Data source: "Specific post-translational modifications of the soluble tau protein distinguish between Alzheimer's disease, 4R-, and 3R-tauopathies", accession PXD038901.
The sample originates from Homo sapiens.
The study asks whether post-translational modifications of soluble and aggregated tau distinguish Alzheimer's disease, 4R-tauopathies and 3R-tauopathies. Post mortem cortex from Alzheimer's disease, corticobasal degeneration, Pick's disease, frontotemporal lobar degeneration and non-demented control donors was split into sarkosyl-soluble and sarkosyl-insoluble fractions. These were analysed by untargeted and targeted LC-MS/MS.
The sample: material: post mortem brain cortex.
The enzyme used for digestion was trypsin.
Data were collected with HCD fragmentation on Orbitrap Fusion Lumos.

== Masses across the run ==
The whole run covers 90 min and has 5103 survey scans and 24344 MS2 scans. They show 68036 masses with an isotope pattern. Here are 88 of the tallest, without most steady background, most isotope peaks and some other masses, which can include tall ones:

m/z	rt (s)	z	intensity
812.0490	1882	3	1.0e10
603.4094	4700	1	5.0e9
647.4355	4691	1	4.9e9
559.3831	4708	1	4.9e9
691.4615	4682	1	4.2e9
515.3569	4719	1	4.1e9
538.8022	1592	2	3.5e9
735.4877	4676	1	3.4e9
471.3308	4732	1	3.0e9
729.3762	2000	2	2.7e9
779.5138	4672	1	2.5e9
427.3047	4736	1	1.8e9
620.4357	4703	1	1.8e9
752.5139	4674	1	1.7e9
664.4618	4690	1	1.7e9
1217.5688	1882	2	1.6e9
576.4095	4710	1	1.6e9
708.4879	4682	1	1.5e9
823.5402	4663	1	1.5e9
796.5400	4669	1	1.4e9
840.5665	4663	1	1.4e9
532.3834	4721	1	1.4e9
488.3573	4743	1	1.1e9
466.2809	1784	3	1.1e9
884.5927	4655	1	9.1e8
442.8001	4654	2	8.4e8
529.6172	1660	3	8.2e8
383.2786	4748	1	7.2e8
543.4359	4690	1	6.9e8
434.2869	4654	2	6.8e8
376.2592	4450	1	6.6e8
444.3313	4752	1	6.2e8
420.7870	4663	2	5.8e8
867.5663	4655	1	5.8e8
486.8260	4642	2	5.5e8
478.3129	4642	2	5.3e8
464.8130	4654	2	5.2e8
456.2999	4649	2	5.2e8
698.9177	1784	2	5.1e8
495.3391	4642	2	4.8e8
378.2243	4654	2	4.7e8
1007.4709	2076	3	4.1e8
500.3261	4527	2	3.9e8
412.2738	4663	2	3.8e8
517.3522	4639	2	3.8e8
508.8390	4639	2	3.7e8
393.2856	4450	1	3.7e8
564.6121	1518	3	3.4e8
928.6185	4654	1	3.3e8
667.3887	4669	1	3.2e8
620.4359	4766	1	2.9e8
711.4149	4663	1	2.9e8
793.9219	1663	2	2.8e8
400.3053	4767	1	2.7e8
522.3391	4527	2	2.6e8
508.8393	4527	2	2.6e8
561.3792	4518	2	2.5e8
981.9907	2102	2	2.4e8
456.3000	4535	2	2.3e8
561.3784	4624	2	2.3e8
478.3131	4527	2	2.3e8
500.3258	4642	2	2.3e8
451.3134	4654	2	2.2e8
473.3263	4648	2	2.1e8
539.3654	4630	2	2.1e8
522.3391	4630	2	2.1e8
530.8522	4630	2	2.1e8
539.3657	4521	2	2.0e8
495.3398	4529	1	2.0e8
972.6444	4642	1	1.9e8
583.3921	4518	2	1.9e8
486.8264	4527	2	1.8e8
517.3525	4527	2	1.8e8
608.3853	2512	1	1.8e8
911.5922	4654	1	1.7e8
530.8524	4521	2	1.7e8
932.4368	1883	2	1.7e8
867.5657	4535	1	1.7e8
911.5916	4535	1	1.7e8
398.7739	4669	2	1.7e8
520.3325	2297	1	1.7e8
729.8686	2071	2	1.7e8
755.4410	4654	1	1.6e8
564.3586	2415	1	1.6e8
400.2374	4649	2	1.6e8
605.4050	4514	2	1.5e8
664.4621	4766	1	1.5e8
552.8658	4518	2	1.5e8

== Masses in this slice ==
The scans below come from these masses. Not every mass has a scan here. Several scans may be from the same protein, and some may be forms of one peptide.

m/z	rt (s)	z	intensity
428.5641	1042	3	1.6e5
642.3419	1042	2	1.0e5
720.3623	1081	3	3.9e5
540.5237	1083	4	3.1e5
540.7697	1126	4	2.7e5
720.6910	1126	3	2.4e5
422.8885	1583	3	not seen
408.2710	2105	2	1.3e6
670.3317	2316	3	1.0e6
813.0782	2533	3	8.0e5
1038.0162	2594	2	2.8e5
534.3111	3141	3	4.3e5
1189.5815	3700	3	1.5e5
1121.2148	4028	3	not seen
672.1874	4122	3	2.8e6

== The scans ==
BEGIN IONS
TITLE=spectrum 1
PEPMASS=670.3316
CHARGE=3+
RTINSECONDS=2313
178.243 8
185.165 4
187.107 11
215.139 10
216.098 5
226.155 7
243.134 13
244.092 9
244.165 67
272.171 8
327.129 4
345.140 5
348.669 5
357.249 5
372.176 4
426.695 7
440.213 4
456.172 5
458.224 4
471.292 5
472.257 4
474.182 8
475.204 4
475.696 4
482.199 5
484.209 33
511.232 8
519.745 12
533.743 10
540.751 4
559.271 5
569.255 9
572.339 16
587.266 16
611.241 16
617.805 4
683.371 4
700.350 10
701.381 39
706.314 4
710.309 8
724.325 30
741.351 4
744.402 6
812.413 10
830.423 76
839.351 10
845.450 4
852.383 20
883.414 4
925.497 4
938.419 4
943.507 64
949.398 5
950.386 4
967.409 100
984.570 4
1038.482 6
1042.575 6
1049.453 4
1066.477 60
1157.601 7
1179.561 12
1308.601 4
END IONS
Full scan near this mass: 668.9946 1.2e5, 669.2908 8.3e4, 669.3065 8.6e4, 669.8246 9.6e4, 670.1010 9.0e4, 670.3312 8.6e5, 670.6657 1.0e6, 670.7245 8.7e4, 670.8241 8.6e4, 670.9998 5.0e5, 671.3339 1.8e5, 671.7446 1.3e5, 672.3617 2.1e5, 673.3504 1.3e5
Ions assigned:
* 244.165 = y2 +PK
* 357.249 = y3 +I
* 471.292 = y4 +N
* 572.339 = y5 +T
* 701.381 = y6 +E
* 830.423 = y7 +E
* 943.507 = y8 +L
* 472.257 = y8++
* 1042.575 = y9 +V
* 1157.601 = y10 +D
* 345.140 = b4
* 482.199 = b5 +H
* 611.241 = b6 +E
* 724.325 = b7 +L
* 852.383 = b8 +Q
* 426.695 = b8++
* 967.409 = b9 +D
* 484.209 = b9++
* 1066.477 = b10 +V
* 533.743 = b10++
* 1179.561 = b11 +L
* 1308.601 = b12 +E
* 883.414 = b16++
* 226.155 = y2-H2O
* 683.371 = y6-H2O
* 812.413 = y7-H2O
* 925.497 = y8-H2O
* 327.129 = b4-H2O
* 706.314 = b7-H2O
* 949.398 = b9-H2O
* 950.386 = b9-NH3
* 475.204 = b9-H2O++
* 475.696 = b9-NH3++
* 1049.453 = b10-NH3
* 1038.482 = a10
* 215.139 = int(EL-CO)
* 216.098 = int(TN)
* 243.134 = int(EL)
* 244.092 = int(QD)
* 372.176 = int(LEE)
* 458.224 = int(ETNI)
* 474.182 = int(EETN)
Best candidate: GAESHELQDVLEETNIPK (99%)

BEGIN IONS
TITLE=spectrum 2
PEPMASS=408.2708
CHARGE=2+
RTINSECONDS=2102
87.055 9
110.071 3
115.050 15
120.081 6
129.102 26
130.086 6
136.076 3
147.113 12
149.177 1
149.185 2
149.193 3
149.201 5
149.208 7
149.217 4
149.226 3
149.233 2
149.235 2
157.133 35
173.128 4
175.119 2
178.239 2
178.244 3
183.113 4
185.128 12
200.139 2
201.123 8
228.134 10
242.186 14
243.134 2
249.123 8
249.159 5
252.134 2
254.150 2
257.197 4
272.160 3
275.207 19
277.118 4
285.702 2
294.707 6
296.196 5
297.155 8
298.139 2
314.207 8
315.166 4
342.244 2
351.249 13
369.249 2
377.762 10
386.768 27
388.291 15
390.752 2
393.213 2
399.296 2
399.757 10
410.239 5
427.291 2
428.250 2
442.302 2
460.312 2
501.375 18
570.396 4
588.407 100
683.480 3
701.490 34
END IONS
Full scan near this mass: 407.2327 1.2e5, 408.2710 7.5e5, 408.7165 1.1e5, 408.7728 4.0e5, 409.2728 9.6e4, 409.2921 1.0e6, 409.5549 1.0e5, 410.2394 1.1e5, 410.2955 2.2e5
Ions assigned:
* 147.113 = y1 +K
* 275.207 = y2 +K
* 388.291 = y3 +L
* 501.375 = y4 +L
* 588.407 = y5 +S
* 294.707 = y5++
* 701.490 = y6 +L
* 351.249 = y6++
* 115.050 = b1 +[Carbamyl]-A
* 228.134 = b2 +L
* 315.166 = b3 +S
* 428.250 = b4 +L
* 129.102 = y1-H2O
* 130.086 = y1-NH3
* 257.197 = y2-H2O
* 570.396 = y5-H2O
* 285.702 = y5-H2O++
* 683.480 = y6-H2O
* 342.244 = y6-H2O++
* 297.155 = b3-H2O
* 410.239 = b4-H2O
* 87.055 = a1
* 200.139 = a2
* 399.757 = prec-NH3++
* 173.128 = int(LS-CO)
* 183.113 = int(LS-H2O)
* 201.123 = int(LS)
* 242.186 = int(LK)
* 296.196 = int(LSL-H2O)
* 314.207 = int(LSL)
* 427.291 = int(LSLL)
* 442.302 = int(SLLK)
Best candidate: [Carbamyl]-ALSLLKK (75%)

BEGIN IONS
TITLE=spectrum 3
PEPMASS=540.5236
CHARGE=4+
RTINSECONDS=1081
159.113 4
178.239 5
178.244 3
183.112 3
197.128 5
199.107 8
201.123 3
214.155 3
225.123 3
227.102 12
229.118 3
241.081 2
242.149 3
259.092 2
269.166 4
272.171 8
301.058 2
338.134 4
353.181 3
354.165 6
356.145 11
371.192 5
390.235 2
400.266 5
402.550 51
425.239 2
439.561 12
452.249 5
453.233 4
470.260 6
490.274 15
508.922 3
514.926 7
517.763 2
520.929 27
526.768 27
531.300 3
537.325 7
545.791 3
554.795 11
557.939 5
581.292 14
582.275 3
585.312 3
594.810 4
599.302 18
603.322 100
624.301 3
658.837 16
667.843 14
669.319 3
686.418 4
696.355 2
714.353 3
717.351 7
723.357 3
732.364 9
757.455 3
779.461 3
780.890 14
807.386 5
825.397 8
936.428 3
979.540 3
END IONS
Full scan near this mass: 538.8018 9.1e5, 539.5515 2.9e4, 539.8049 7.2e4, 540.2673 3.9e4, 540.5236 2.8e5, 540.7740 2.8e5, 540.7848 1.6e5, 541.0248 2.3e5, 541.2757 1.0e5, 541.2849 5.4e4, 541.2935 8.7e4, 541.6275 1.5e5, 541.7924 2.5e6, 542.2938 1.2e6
Ions assigned:
* 272.171 = y2 +PR
* 400.266 = y3 +K
* 537.325 = y4 +H
* 269.166 = y4++
* 779.461 = y6 +NK
* 390.235 = y6++
* 979.540 = y8 +AE
* 490.274 = y8++
* 554.795 = y9++ +E
* 603.322 = y10++ +P
* 402.550 = y10+++
* 667.843 = y11++ +E
* 732.364 = y12++ +E
* 780.890 = y13++ +P
* 520.929 = y13+++
* 242.149 = b2 +QL
* 371.192 = b3 +E
* 470.260 = b4 +V
* 599.302 = b5 +E
* 696.355 = b6 +P
* 825.397 = b7 +E
* 545.791 = y9-H2O++
* 594.810 = y10-NH3++
* 658.837 = y11-H2O++
* 723.357 = y12-H2O++
* 225.123 = b2-NH3
* 353.181 = b3-H2O
* 354.165 = b3-NH3
* 452.249 = b4-H2O
* 453.233 = b4-NH3
* 581.292 = b5-H2O
* 582.275 = b5-NH3
* 807.386 = b7-H2O
* 936.428 = b8-H2O
* 214.155 = a2
* 199.107 = int(EP-CO)
* 201.123 = int(EV-CO)
* 227.102 = int(EP)
* 229.118 = int(EV)
* 241.081 = int(EE-H2O)
* 259.092 = int(EE)
* 338.134 = int(EPE-H2O)
* 356.145 = int(EPE)
* 669.319 = int(PEAENK)
Best candidate: QLEVEPEEPEAENKHKPR (99%)

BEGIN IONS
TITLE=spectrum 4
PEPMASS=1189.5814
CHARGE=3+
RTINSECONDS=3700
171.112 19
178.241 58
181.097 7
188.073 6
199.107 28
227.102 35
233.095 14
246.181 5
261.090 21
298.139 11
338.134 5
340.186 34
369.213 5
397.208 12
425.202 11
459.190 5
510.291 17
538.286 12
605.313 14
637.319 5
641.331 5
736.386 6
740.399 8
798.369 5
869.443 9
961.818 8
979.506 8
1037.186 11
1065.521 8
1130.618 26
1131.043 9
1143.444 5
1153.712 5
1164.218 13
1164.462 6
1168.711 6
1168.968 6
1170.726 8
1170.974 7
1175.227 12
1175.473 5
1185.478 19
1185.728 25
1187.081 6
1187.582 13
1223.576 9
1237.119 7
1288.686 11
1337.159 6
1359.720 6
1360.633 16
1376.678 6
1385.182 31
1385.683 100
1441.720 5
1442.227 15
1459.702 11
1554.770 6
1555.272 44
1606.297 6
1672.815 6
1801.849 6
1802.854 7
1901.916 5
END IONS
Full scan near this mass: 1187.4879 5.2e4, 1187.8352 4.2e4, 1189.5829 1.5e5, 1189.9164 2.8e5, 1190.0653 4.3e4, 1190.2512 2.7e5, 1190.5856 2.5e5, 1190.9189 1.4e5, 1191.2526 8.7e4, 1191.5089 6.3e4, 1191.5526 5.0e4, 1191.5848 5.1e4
Ions assigned:
* 246.181 = y2 +VK
* 605.313 = y5 +TEE
* 979.506 = y8 +FQV
* 1223.576 = y10 +ED
* 1360.633 = y11 +H
* 1459.702 = y12 +V
* 1672.815 = y14 +NV
* 1801.849 = y15 +E
* 1187.081 = y20++
* 1385.182 = y24++
* 1441.720 = y25++ +L
* 1554.770 = y27++ +PE
* 261.090 = b2 +ME
* 459.190 = b4 +PT
* 798.369 = b7 +PEL
* 1376.678 = y24-NH3++
* 233.095 = a2
* 298.139 = int(PAE)
* 340.186 = int(PEL)
* 397.208 = int(PAEV)
* 425.202 = int(EPTP)
* 510.291 = int(PAEVL)
* 538.286 = int(PTPEL)
* 637.319 = int(PELPAE)
* 641.331 = int(PAEVLM)
* 1187.582 = y20++ M+1
* 1442.227 = y25++ M+1
* 1802.854 = y15 M+1
Best candidate: MEPTPELPAEVLMVEVENVVHEDFQVTEEVK (90%)

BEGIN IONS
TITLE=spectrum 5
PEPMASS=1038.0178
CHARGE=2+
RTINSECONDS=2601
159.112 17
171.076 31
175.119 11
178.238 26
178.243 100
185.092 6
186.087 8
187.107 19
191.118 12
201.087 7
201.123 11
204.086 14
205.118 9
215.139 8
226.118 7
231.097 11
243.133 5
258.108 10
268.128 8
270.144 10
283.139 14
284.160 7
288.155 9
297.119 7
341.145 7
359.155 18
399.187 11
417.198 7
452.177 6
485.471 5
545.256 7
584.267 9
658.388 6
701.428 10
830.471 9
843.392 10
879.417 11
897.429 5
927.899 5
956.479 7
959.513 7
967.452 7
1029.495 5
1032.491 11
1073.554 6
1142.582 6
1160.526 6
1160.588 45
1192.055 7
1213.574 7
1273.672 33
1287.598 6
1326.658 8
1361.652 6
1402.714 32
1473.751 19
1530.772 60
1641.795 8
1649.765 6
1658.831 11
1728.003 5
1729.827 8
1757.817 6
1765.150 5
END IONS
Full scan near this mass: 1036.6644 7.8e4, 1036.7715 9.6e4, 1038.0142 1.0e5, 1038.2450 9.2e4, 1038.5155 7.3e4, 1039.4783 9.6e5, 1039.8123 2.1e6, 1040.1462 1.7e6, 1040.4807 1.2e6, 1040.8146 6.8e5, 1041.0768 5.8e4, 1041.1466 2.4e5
Ions assigned:
* 205.118 = y2 +SV
* 701.428 = y6
* 830.471 = y7 +E
* 959.513 = y8 +E
* 1073.554 = y9 +N
* 1160.588 = y10 +S
* 1273.672 = y11 +L
* 1402.714 = y12 +E
* 1473.751 = y13 +A
* 1530.772 = y14 +G
* 1658.831 = y15 +Q
* 187.107 = b2 +SV
* 288.155 = b3 +T
* 417.198 = b4 +E
* 545.256 = b5 +Q
* 1757.817 = b16
* 879.417 = b16++
* 1142.582 = y10-H2O
* 1641.795 = y15-NH3
* 270.144 = b3-H2O
* 399.187 = b4-H2O
* 584.267 = b6-H2O
* 897.429 = b9-H2O
* 159.112 = a2
* 1729.827 = a16
* 1029.495 = prec-NH3++
* 186.087 = int(QG)
* 201.087 = int(AE)
* 201.123 = int(VT)
* 215.139 = int(EL-CO)
* 231.097 = int(TE)
* 243.133 = int(EL)
* 258.108 = int(EQ)
* 341.145 = int(TEQ-H2O)
* 359.155 = int(TEQ)
Best candidate: SVTEQGAELSNEERNLLSV (99%)

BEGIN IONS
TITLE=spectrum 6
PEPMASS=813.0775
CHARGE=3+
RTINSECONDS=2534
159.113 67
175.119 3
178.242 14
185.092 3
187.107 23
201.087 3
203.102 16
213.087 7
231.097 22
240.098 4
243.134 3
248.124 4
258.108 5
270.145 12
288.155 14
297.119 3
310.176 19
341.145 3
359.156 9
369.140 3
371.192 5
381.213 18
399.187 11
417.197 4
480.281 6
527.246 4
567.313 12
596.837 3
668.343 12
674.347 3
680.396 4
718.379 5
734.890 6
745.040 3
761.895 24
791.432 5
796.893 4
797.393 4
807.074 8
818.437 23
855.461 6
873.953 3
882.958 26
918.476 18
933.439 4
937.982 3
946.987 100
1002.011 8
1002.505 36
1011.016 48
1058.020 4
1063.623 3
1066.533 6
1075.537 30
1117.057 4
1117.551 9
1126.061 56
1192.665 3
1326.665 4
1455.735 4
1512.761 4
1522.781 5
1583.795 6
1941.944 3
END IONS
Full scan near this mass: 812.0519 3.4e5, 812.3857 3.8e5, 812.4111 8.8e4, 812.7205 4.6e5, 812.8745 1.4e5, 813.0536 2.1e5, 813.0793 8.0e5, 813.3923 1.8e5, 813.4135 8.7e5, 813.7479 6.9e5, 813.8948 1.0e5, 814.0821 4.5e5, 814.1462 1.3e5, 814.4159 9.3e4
Compared with scan 5, this peptide measures about 362.19 Da heavier. Recurring here: that scan's b2, b3 and b4. Shifted by that mass: that scan's y2 to 567.313 (y5 here), y6 to 1063.623 (y9 here), y7 to 1192.665 (y10 here), y10 to 1522.781 (y13 here).
Ions assigned:
* 310.176 = y2 +YK
* 381.213 = y3 +A
* 480.281 = y4 +V
* 567.313 = y5 +S
* 680.396 = y6 +L
* 1063.623 = y9 +RNL
* 1192.665 = y10 +E
* 596.837 = y10++
* 718.379 = y12++ +NE
* 1522.781 = y13 +S
* 761.895 = y13++
* 818.437 = y14++ +L
* 882.958 = y15++ +E
* 918.476 = y16++ +A
* 946.987 = y17++ +G
* 1011.016 = y18++ +Q
* 1075.537 = y19++ +E
* 1126.061 = y20++ +T
* 187.107 = b2 +SV
* 288.155 = b3 +T
* 417.197 = b4 +E
* 873.953 = y15-H2O++
* 937.982 = y17-H2O++
* 1002.011 = y18-H2O++
* 1002.505 = y18-NH3++
* 1066.533 = y19-H2O++
* 1117.057 = y20-H2O++
* 1117.551 = y20-NH3++
* 270.145 = b3-H2O
* 399.187 = b4-H2O
* 527.246 = b5-H2O
* 159.113 = a2
* 807.074 = prec-H2O+++
* 201.087 = int(AE)
* 203.102 = int(TE-CO)
* 213.087 = int(TE-H2O)
* 231.097 = int(TE)
* 240.098 = int(EQ-H2O)
* 243.134 = int(EL)
* 258.108 = int(EQ)
* 341.145 = int(TEQ-H2O)
* 359.156 = int(TEQ)
* 371.192 = int(GAEL)
Best candidate: SVTEQGAELSNEERNLLSVAYK (99%)

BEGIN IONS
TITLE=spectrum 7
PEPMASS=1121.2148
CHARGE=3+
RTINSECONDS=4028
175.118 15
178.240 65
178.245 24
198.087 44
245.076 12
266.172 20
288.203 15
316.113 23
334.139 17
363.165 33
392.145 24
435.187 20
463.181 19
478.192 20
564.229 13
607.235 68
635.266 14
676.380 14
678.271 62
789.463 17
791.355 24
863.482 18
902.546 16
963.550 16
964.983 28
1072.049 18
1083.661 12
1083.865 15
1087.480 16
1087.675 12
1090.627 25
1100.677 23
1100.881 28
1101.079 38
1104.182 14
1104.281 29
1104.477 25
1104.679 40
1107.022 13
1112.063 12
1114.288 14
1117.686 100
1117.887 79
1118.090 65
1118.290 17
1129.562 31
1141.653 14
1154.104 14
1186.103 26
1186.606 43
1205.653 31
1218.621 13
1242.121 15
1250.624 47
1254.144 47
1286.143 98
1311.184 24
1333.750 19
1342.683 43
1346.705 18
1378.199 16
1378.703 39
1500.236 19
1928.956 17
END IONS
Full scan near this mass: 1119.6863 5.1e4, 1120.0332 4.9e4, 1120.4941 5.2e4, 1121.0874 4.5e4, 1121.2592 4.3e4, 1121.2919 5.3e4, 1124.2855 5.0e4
Ions assigned:
* 175.118 = y1 +R
* 288.203 = y2 +L
* 676.380 = y5 +M[Oxidation]QL
* 789.463 = y6 +I
* 902.546 = y7 +L
* 1090.627 = y9 +ST
* 1205.653 = y10 +D
* 1333.750 = y11 +K
* 1928.956 = y16
* 964.983 = y16++
* 1072.049 = y18++ +TL
* 1129.562 = y19++ +D
* 1186.103 = y20++ +L
* 1250.624 = y21++ +E
* 1286.143 = y22++ +A
* 1342.683 = y23++ +I
* 1378.199 = y24++ +A
* 1500.236 = y26++ +DE
* 363.165 = b3 +[Carbamyl]-TAF
* 478.192 = b4 +D
* 607.235 = b5 +E
* 678.271 = b6 +A
* 791.355 = b7 +I
* 1141.653 = y10-CH4SO
* 1154.104 = y20-CH4SO++
* 1218.621 = y21-CH4SO++
* 1242.121 = y21-NH3++
* 1254.144 = y22-CH4SO++
* 198.087 = b2-H2O
* 245.076 = int(DE)
* 316.113 = int(DEA)
* 334.139 = int(AFD)
* 392.145 = int(FDE)
* 463.181 = int(AFDE)
* 1186.606 = y20++ M+1
* 1378.703 = y24++ M+1
Best candidate: [Carbamyl]-TAFDEAIAELDTLSEESYKDSTLIM[Oxidation]QLLR (90%)

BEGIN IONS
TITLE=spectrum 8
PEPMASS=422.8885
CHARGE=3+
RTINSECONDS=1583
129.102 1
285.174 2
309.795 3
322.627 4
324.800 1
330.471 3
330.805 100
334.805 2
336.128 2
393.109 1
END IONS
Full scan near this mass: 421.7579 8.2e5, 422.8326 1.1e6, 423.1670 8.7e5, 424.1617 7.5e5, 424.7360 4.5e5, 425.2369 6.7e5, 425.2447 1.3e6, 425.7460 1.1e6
Ions assigned:
* 129.102 = y1-H2O
Best candidate: [Gln->pyro-Glu]-QIMKEIQEHK (60%)

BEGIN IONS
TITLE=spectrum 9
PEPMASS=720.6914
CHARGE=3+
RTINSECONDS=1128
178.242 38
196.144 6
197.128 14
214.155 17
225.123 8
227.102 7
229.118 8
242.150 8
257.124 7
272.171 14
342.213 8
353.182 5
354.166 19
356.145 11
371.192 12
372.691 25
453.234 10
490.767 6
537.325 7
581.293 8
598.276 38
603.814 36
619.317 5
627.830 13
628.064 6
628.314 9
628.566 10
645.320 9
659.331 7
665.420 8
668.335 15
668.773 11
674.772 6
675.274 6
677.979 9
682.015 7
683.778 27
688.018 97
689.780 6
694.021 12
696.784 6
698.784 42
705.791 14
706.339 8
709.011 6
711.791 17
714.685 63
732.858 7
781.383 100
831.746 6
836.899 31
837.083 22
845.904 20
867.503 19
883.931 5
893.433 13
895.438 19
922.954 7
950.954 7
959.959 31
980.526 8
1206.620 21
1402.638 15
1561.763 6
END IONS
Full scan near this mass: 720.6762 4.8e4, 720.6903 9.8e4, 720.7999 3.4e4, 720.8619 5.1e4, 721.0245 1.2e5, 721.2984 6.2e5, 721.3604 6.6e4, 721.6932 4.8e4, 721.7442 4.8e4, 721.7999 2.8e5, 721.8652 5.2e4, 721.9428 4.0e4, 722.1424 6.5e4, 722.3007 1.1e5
Against scan 3, this peptide measures about 0.99 Da heavier. Shared peaks include that scan's b2, b3, y2 and y4. Moved by the same mass, divided by the ion's charge: that scan's y8 to 980.526, y8++ to 490.767, y10++ to 603.814, y11++ to 668.335, y12++ to 732.858.
Ions assigned:
* 272.171 = y2 +PR
* 537.325 = y4 +HK
* 665.420 = y5 +K
* 980.526 = y8 +AEN[Deamidated]
* 490.767 = y8++
* 1206.620 = y10 +PE
* 603.814 = y10++
* 668.335 = y11++ +E
* 732.858 = y12++ +E
* 1561.763 = y13 +P
* 781.383 = y13++
* 845.904 = y14++ +E
* 895.438 = y15++ +V
* 959.959 = y16++ +E
* 242.150 = b2 +QL
* 371.192 = b3 +E
* 659.331 = y11-H2O++
* 836.899 = y14-H2O++
* 950.954 = y16-H2O++
* 225.123 = b2-NH3
* 353.182 = b3-H2O
* 354.166 = b3-NH3
* 453.234 = b4-NH3
* 581.293 = b5-H2O
* 214.155 = a2
* 714.685 = prec-H2O+++
* 227.102 = int(EP)
* 229.118 = int(EV)
* 356.145 = int(EPE)
Best candidate: QLEVEPEEPEAEN[Deamidated]KHKPR (95%)

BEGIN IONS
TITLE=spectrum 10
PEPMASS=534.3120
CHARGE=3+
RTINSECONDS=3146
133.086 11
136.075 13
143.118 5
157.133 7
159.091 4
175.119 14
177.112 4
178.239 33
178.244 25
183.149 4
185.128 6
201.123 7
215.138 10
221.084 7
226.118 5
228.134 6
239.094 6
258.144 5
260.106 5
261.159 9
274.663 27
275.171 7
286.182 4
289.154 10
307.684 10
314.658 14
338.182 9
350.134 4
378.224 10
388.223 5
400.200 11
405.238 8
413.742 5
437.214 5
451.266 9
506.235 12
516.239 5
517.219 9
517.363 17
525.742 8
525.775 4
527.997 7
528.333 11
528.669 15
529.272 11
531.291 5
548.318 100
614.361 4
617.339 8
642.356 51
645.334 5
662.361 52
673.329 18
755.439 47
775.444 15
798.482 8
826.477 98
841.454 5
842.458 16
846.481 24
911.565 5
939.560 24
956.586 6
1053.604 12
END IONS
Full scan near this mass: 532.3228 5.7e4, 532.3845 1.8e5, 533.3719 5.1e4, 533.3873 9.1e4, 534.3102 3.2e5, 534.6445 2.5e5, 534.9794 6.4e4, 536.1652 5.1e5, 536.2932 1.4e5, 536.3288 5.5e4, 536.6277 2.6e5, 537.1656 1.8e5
Ions assigned:
* 175.119 = y1 +R
* 338.182 = y2 +Y
* 451.266 = y3 +L
* 548.318 = y4 +P
* 274.663 = y4++
* 662.361 = y5 +N
* 775.444 = y6 +L
* 388.223 = y6++
* 846.481 = y7 +A
* 258.144 = b2 +[Carbamyl]-TI
* 529.272 = b4 +RD
* 642.356 = b5 +I
* 755.439 = b6 +I
* 378.224 = b6++
* 826.477 = b7 +A
* 413.742 = b7++
* 939.560 = b8 +L
* 1053.604 = b9 +N
* 531.291 = y4-NH3
* 645.334 = y5-NH3
* 614.361 = a5
* 798.482 = a7
* 911.565 = a8
* 157.133 = int(IA-CO)
* 185.128 = int(IA)
* 228.134 = int(LN)
* 136.075 = imm Y
Best candidate: [Carbamyl]-TIRDIIALNPLYR (55%)

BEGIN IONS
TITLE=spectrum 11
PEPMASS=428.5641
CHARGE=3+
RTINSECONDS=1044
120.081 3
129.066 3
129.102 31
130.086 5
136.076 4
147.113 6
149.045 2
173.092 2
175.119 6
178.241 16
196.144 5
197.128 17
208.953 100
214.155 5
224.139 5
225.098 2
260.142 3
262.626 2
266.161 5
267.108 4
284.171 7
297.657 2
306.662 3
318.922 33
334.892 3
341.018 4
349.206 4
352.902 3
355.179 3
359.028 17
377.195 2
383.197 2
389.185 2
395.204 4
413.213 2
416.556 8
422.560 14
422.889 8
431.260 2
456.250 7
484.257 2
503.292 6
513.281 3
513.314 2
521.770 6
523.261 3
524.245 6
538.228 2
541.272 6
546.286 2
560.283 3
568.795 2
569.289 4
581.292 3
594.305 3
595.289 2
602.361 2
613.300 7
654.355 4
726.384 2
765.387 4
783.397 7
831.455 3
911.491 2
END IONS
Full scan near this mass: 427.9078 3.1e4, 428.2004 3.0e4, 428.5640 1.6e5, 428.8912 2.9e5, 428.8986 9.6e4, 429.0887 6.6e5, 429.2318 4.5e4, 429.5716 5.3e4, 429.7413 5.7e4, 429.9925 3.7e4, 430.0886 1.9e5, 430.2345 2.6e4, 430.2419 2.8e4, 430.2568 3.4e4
Ions assigned:
* 147.113 = y1 +K
* 284.171 = y2 +H
* 413.213 = y3 +E
* 541.272 = y4 +Q
* 654.355 = y5 +I
* 783.397 = y6 +E
* 911.491 = y7 +K
* 456.250 = y7++
* 521.770 = y8++ +M
* 569.289 = b9++
* 129.102 = y1-H2O
* 130.086 = y1-NH3
* 266.161 = y2-H2O
* 395.204 = y3-H2O
* 523.261 = y4-H2O
* 524.245 = y4-NH3
* 262.626 = y4-NH3++
* 765.387 = y6-H2O
* 383.197 = y6-H2O++
* 224.139 = b2-H2O
* 355.179 = b3-H2O
* 484.257 = b4-NH3
* 613.300 = b5-NH3
* 306.662 = b5-H2O++
* 726.384 = b6-NH3
* 560.283 = b9-H2O++
* 214.155 = a2
* 422.560 = prec-H2O+++
* 422.889 = prec-NH3+++
* 389.185 = int(MKE)
Best candidate: QIMKEIQEHK (99%)

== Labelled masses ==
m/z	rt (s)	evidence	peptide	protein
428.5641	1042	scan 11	QIMKEIQEHK	SEPTIN7
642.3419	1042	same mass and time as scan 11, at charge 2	QIMKEIQEHK	SEPTIN7
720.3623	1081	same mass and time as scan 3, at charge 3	QLEVEPEEPEAENKHKPR	LONP1
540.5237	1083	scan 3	QLEVEPEEPEAENKHKPR	LONP1
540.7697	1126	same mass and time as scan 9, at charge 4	QLEVEPEEPEAEN[Deamidated]KHKPR	LONP1
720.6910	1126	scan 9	QLEVEPEEPEAEN[Deamidated]KHKPR	LONP1
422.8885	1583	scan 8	[Gln->pyro-Glu]-QIMKEIQEHK (uncertain)	SEPTIN7, if the peptide is right
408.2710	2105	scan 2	[Carbamyl]-ALSLLKK (uncertain)	LONP1, if the peptide is right
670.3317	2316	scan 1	GAESHELQDVLEETNIPK	LONP1
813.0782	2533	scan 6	SVTEQGAELSNEERNLLSVAYK	YWHAZ
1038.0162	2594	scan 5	SVTEQGAELSNEERNLLSV	YWHAZ
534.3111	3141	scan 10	[Carbamyl]-TIRDIIALNPLYR (uncertain)	LONP1, if the peptide is right
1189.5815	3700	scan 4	MEPTPELPAEVLMVEVENVVHEDFQVTEEVK	LONP1
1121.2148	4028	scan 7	[Carbamyl]-TAFDEAIAELDTLSEESYKDSTLIM[Oxidation]QLLR	YWHAZ
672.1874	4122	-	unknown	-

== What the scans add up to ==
- Scans 1, 3, 4 and 9: 3 peptides of Lon protease homolog, mitochondrial (LONP1, P36776). These scans cover residues 219-236, 260-290 and 340-357 of its 959 residues. Scans 2 and 10 may belong here too.
- Scans 5, 6 and 7: 3 peptides of 14-3-3 protein zeta/delta (YWHAZ, P63104). These scans cover residues 28-49 and 194-222 of its 245 residues.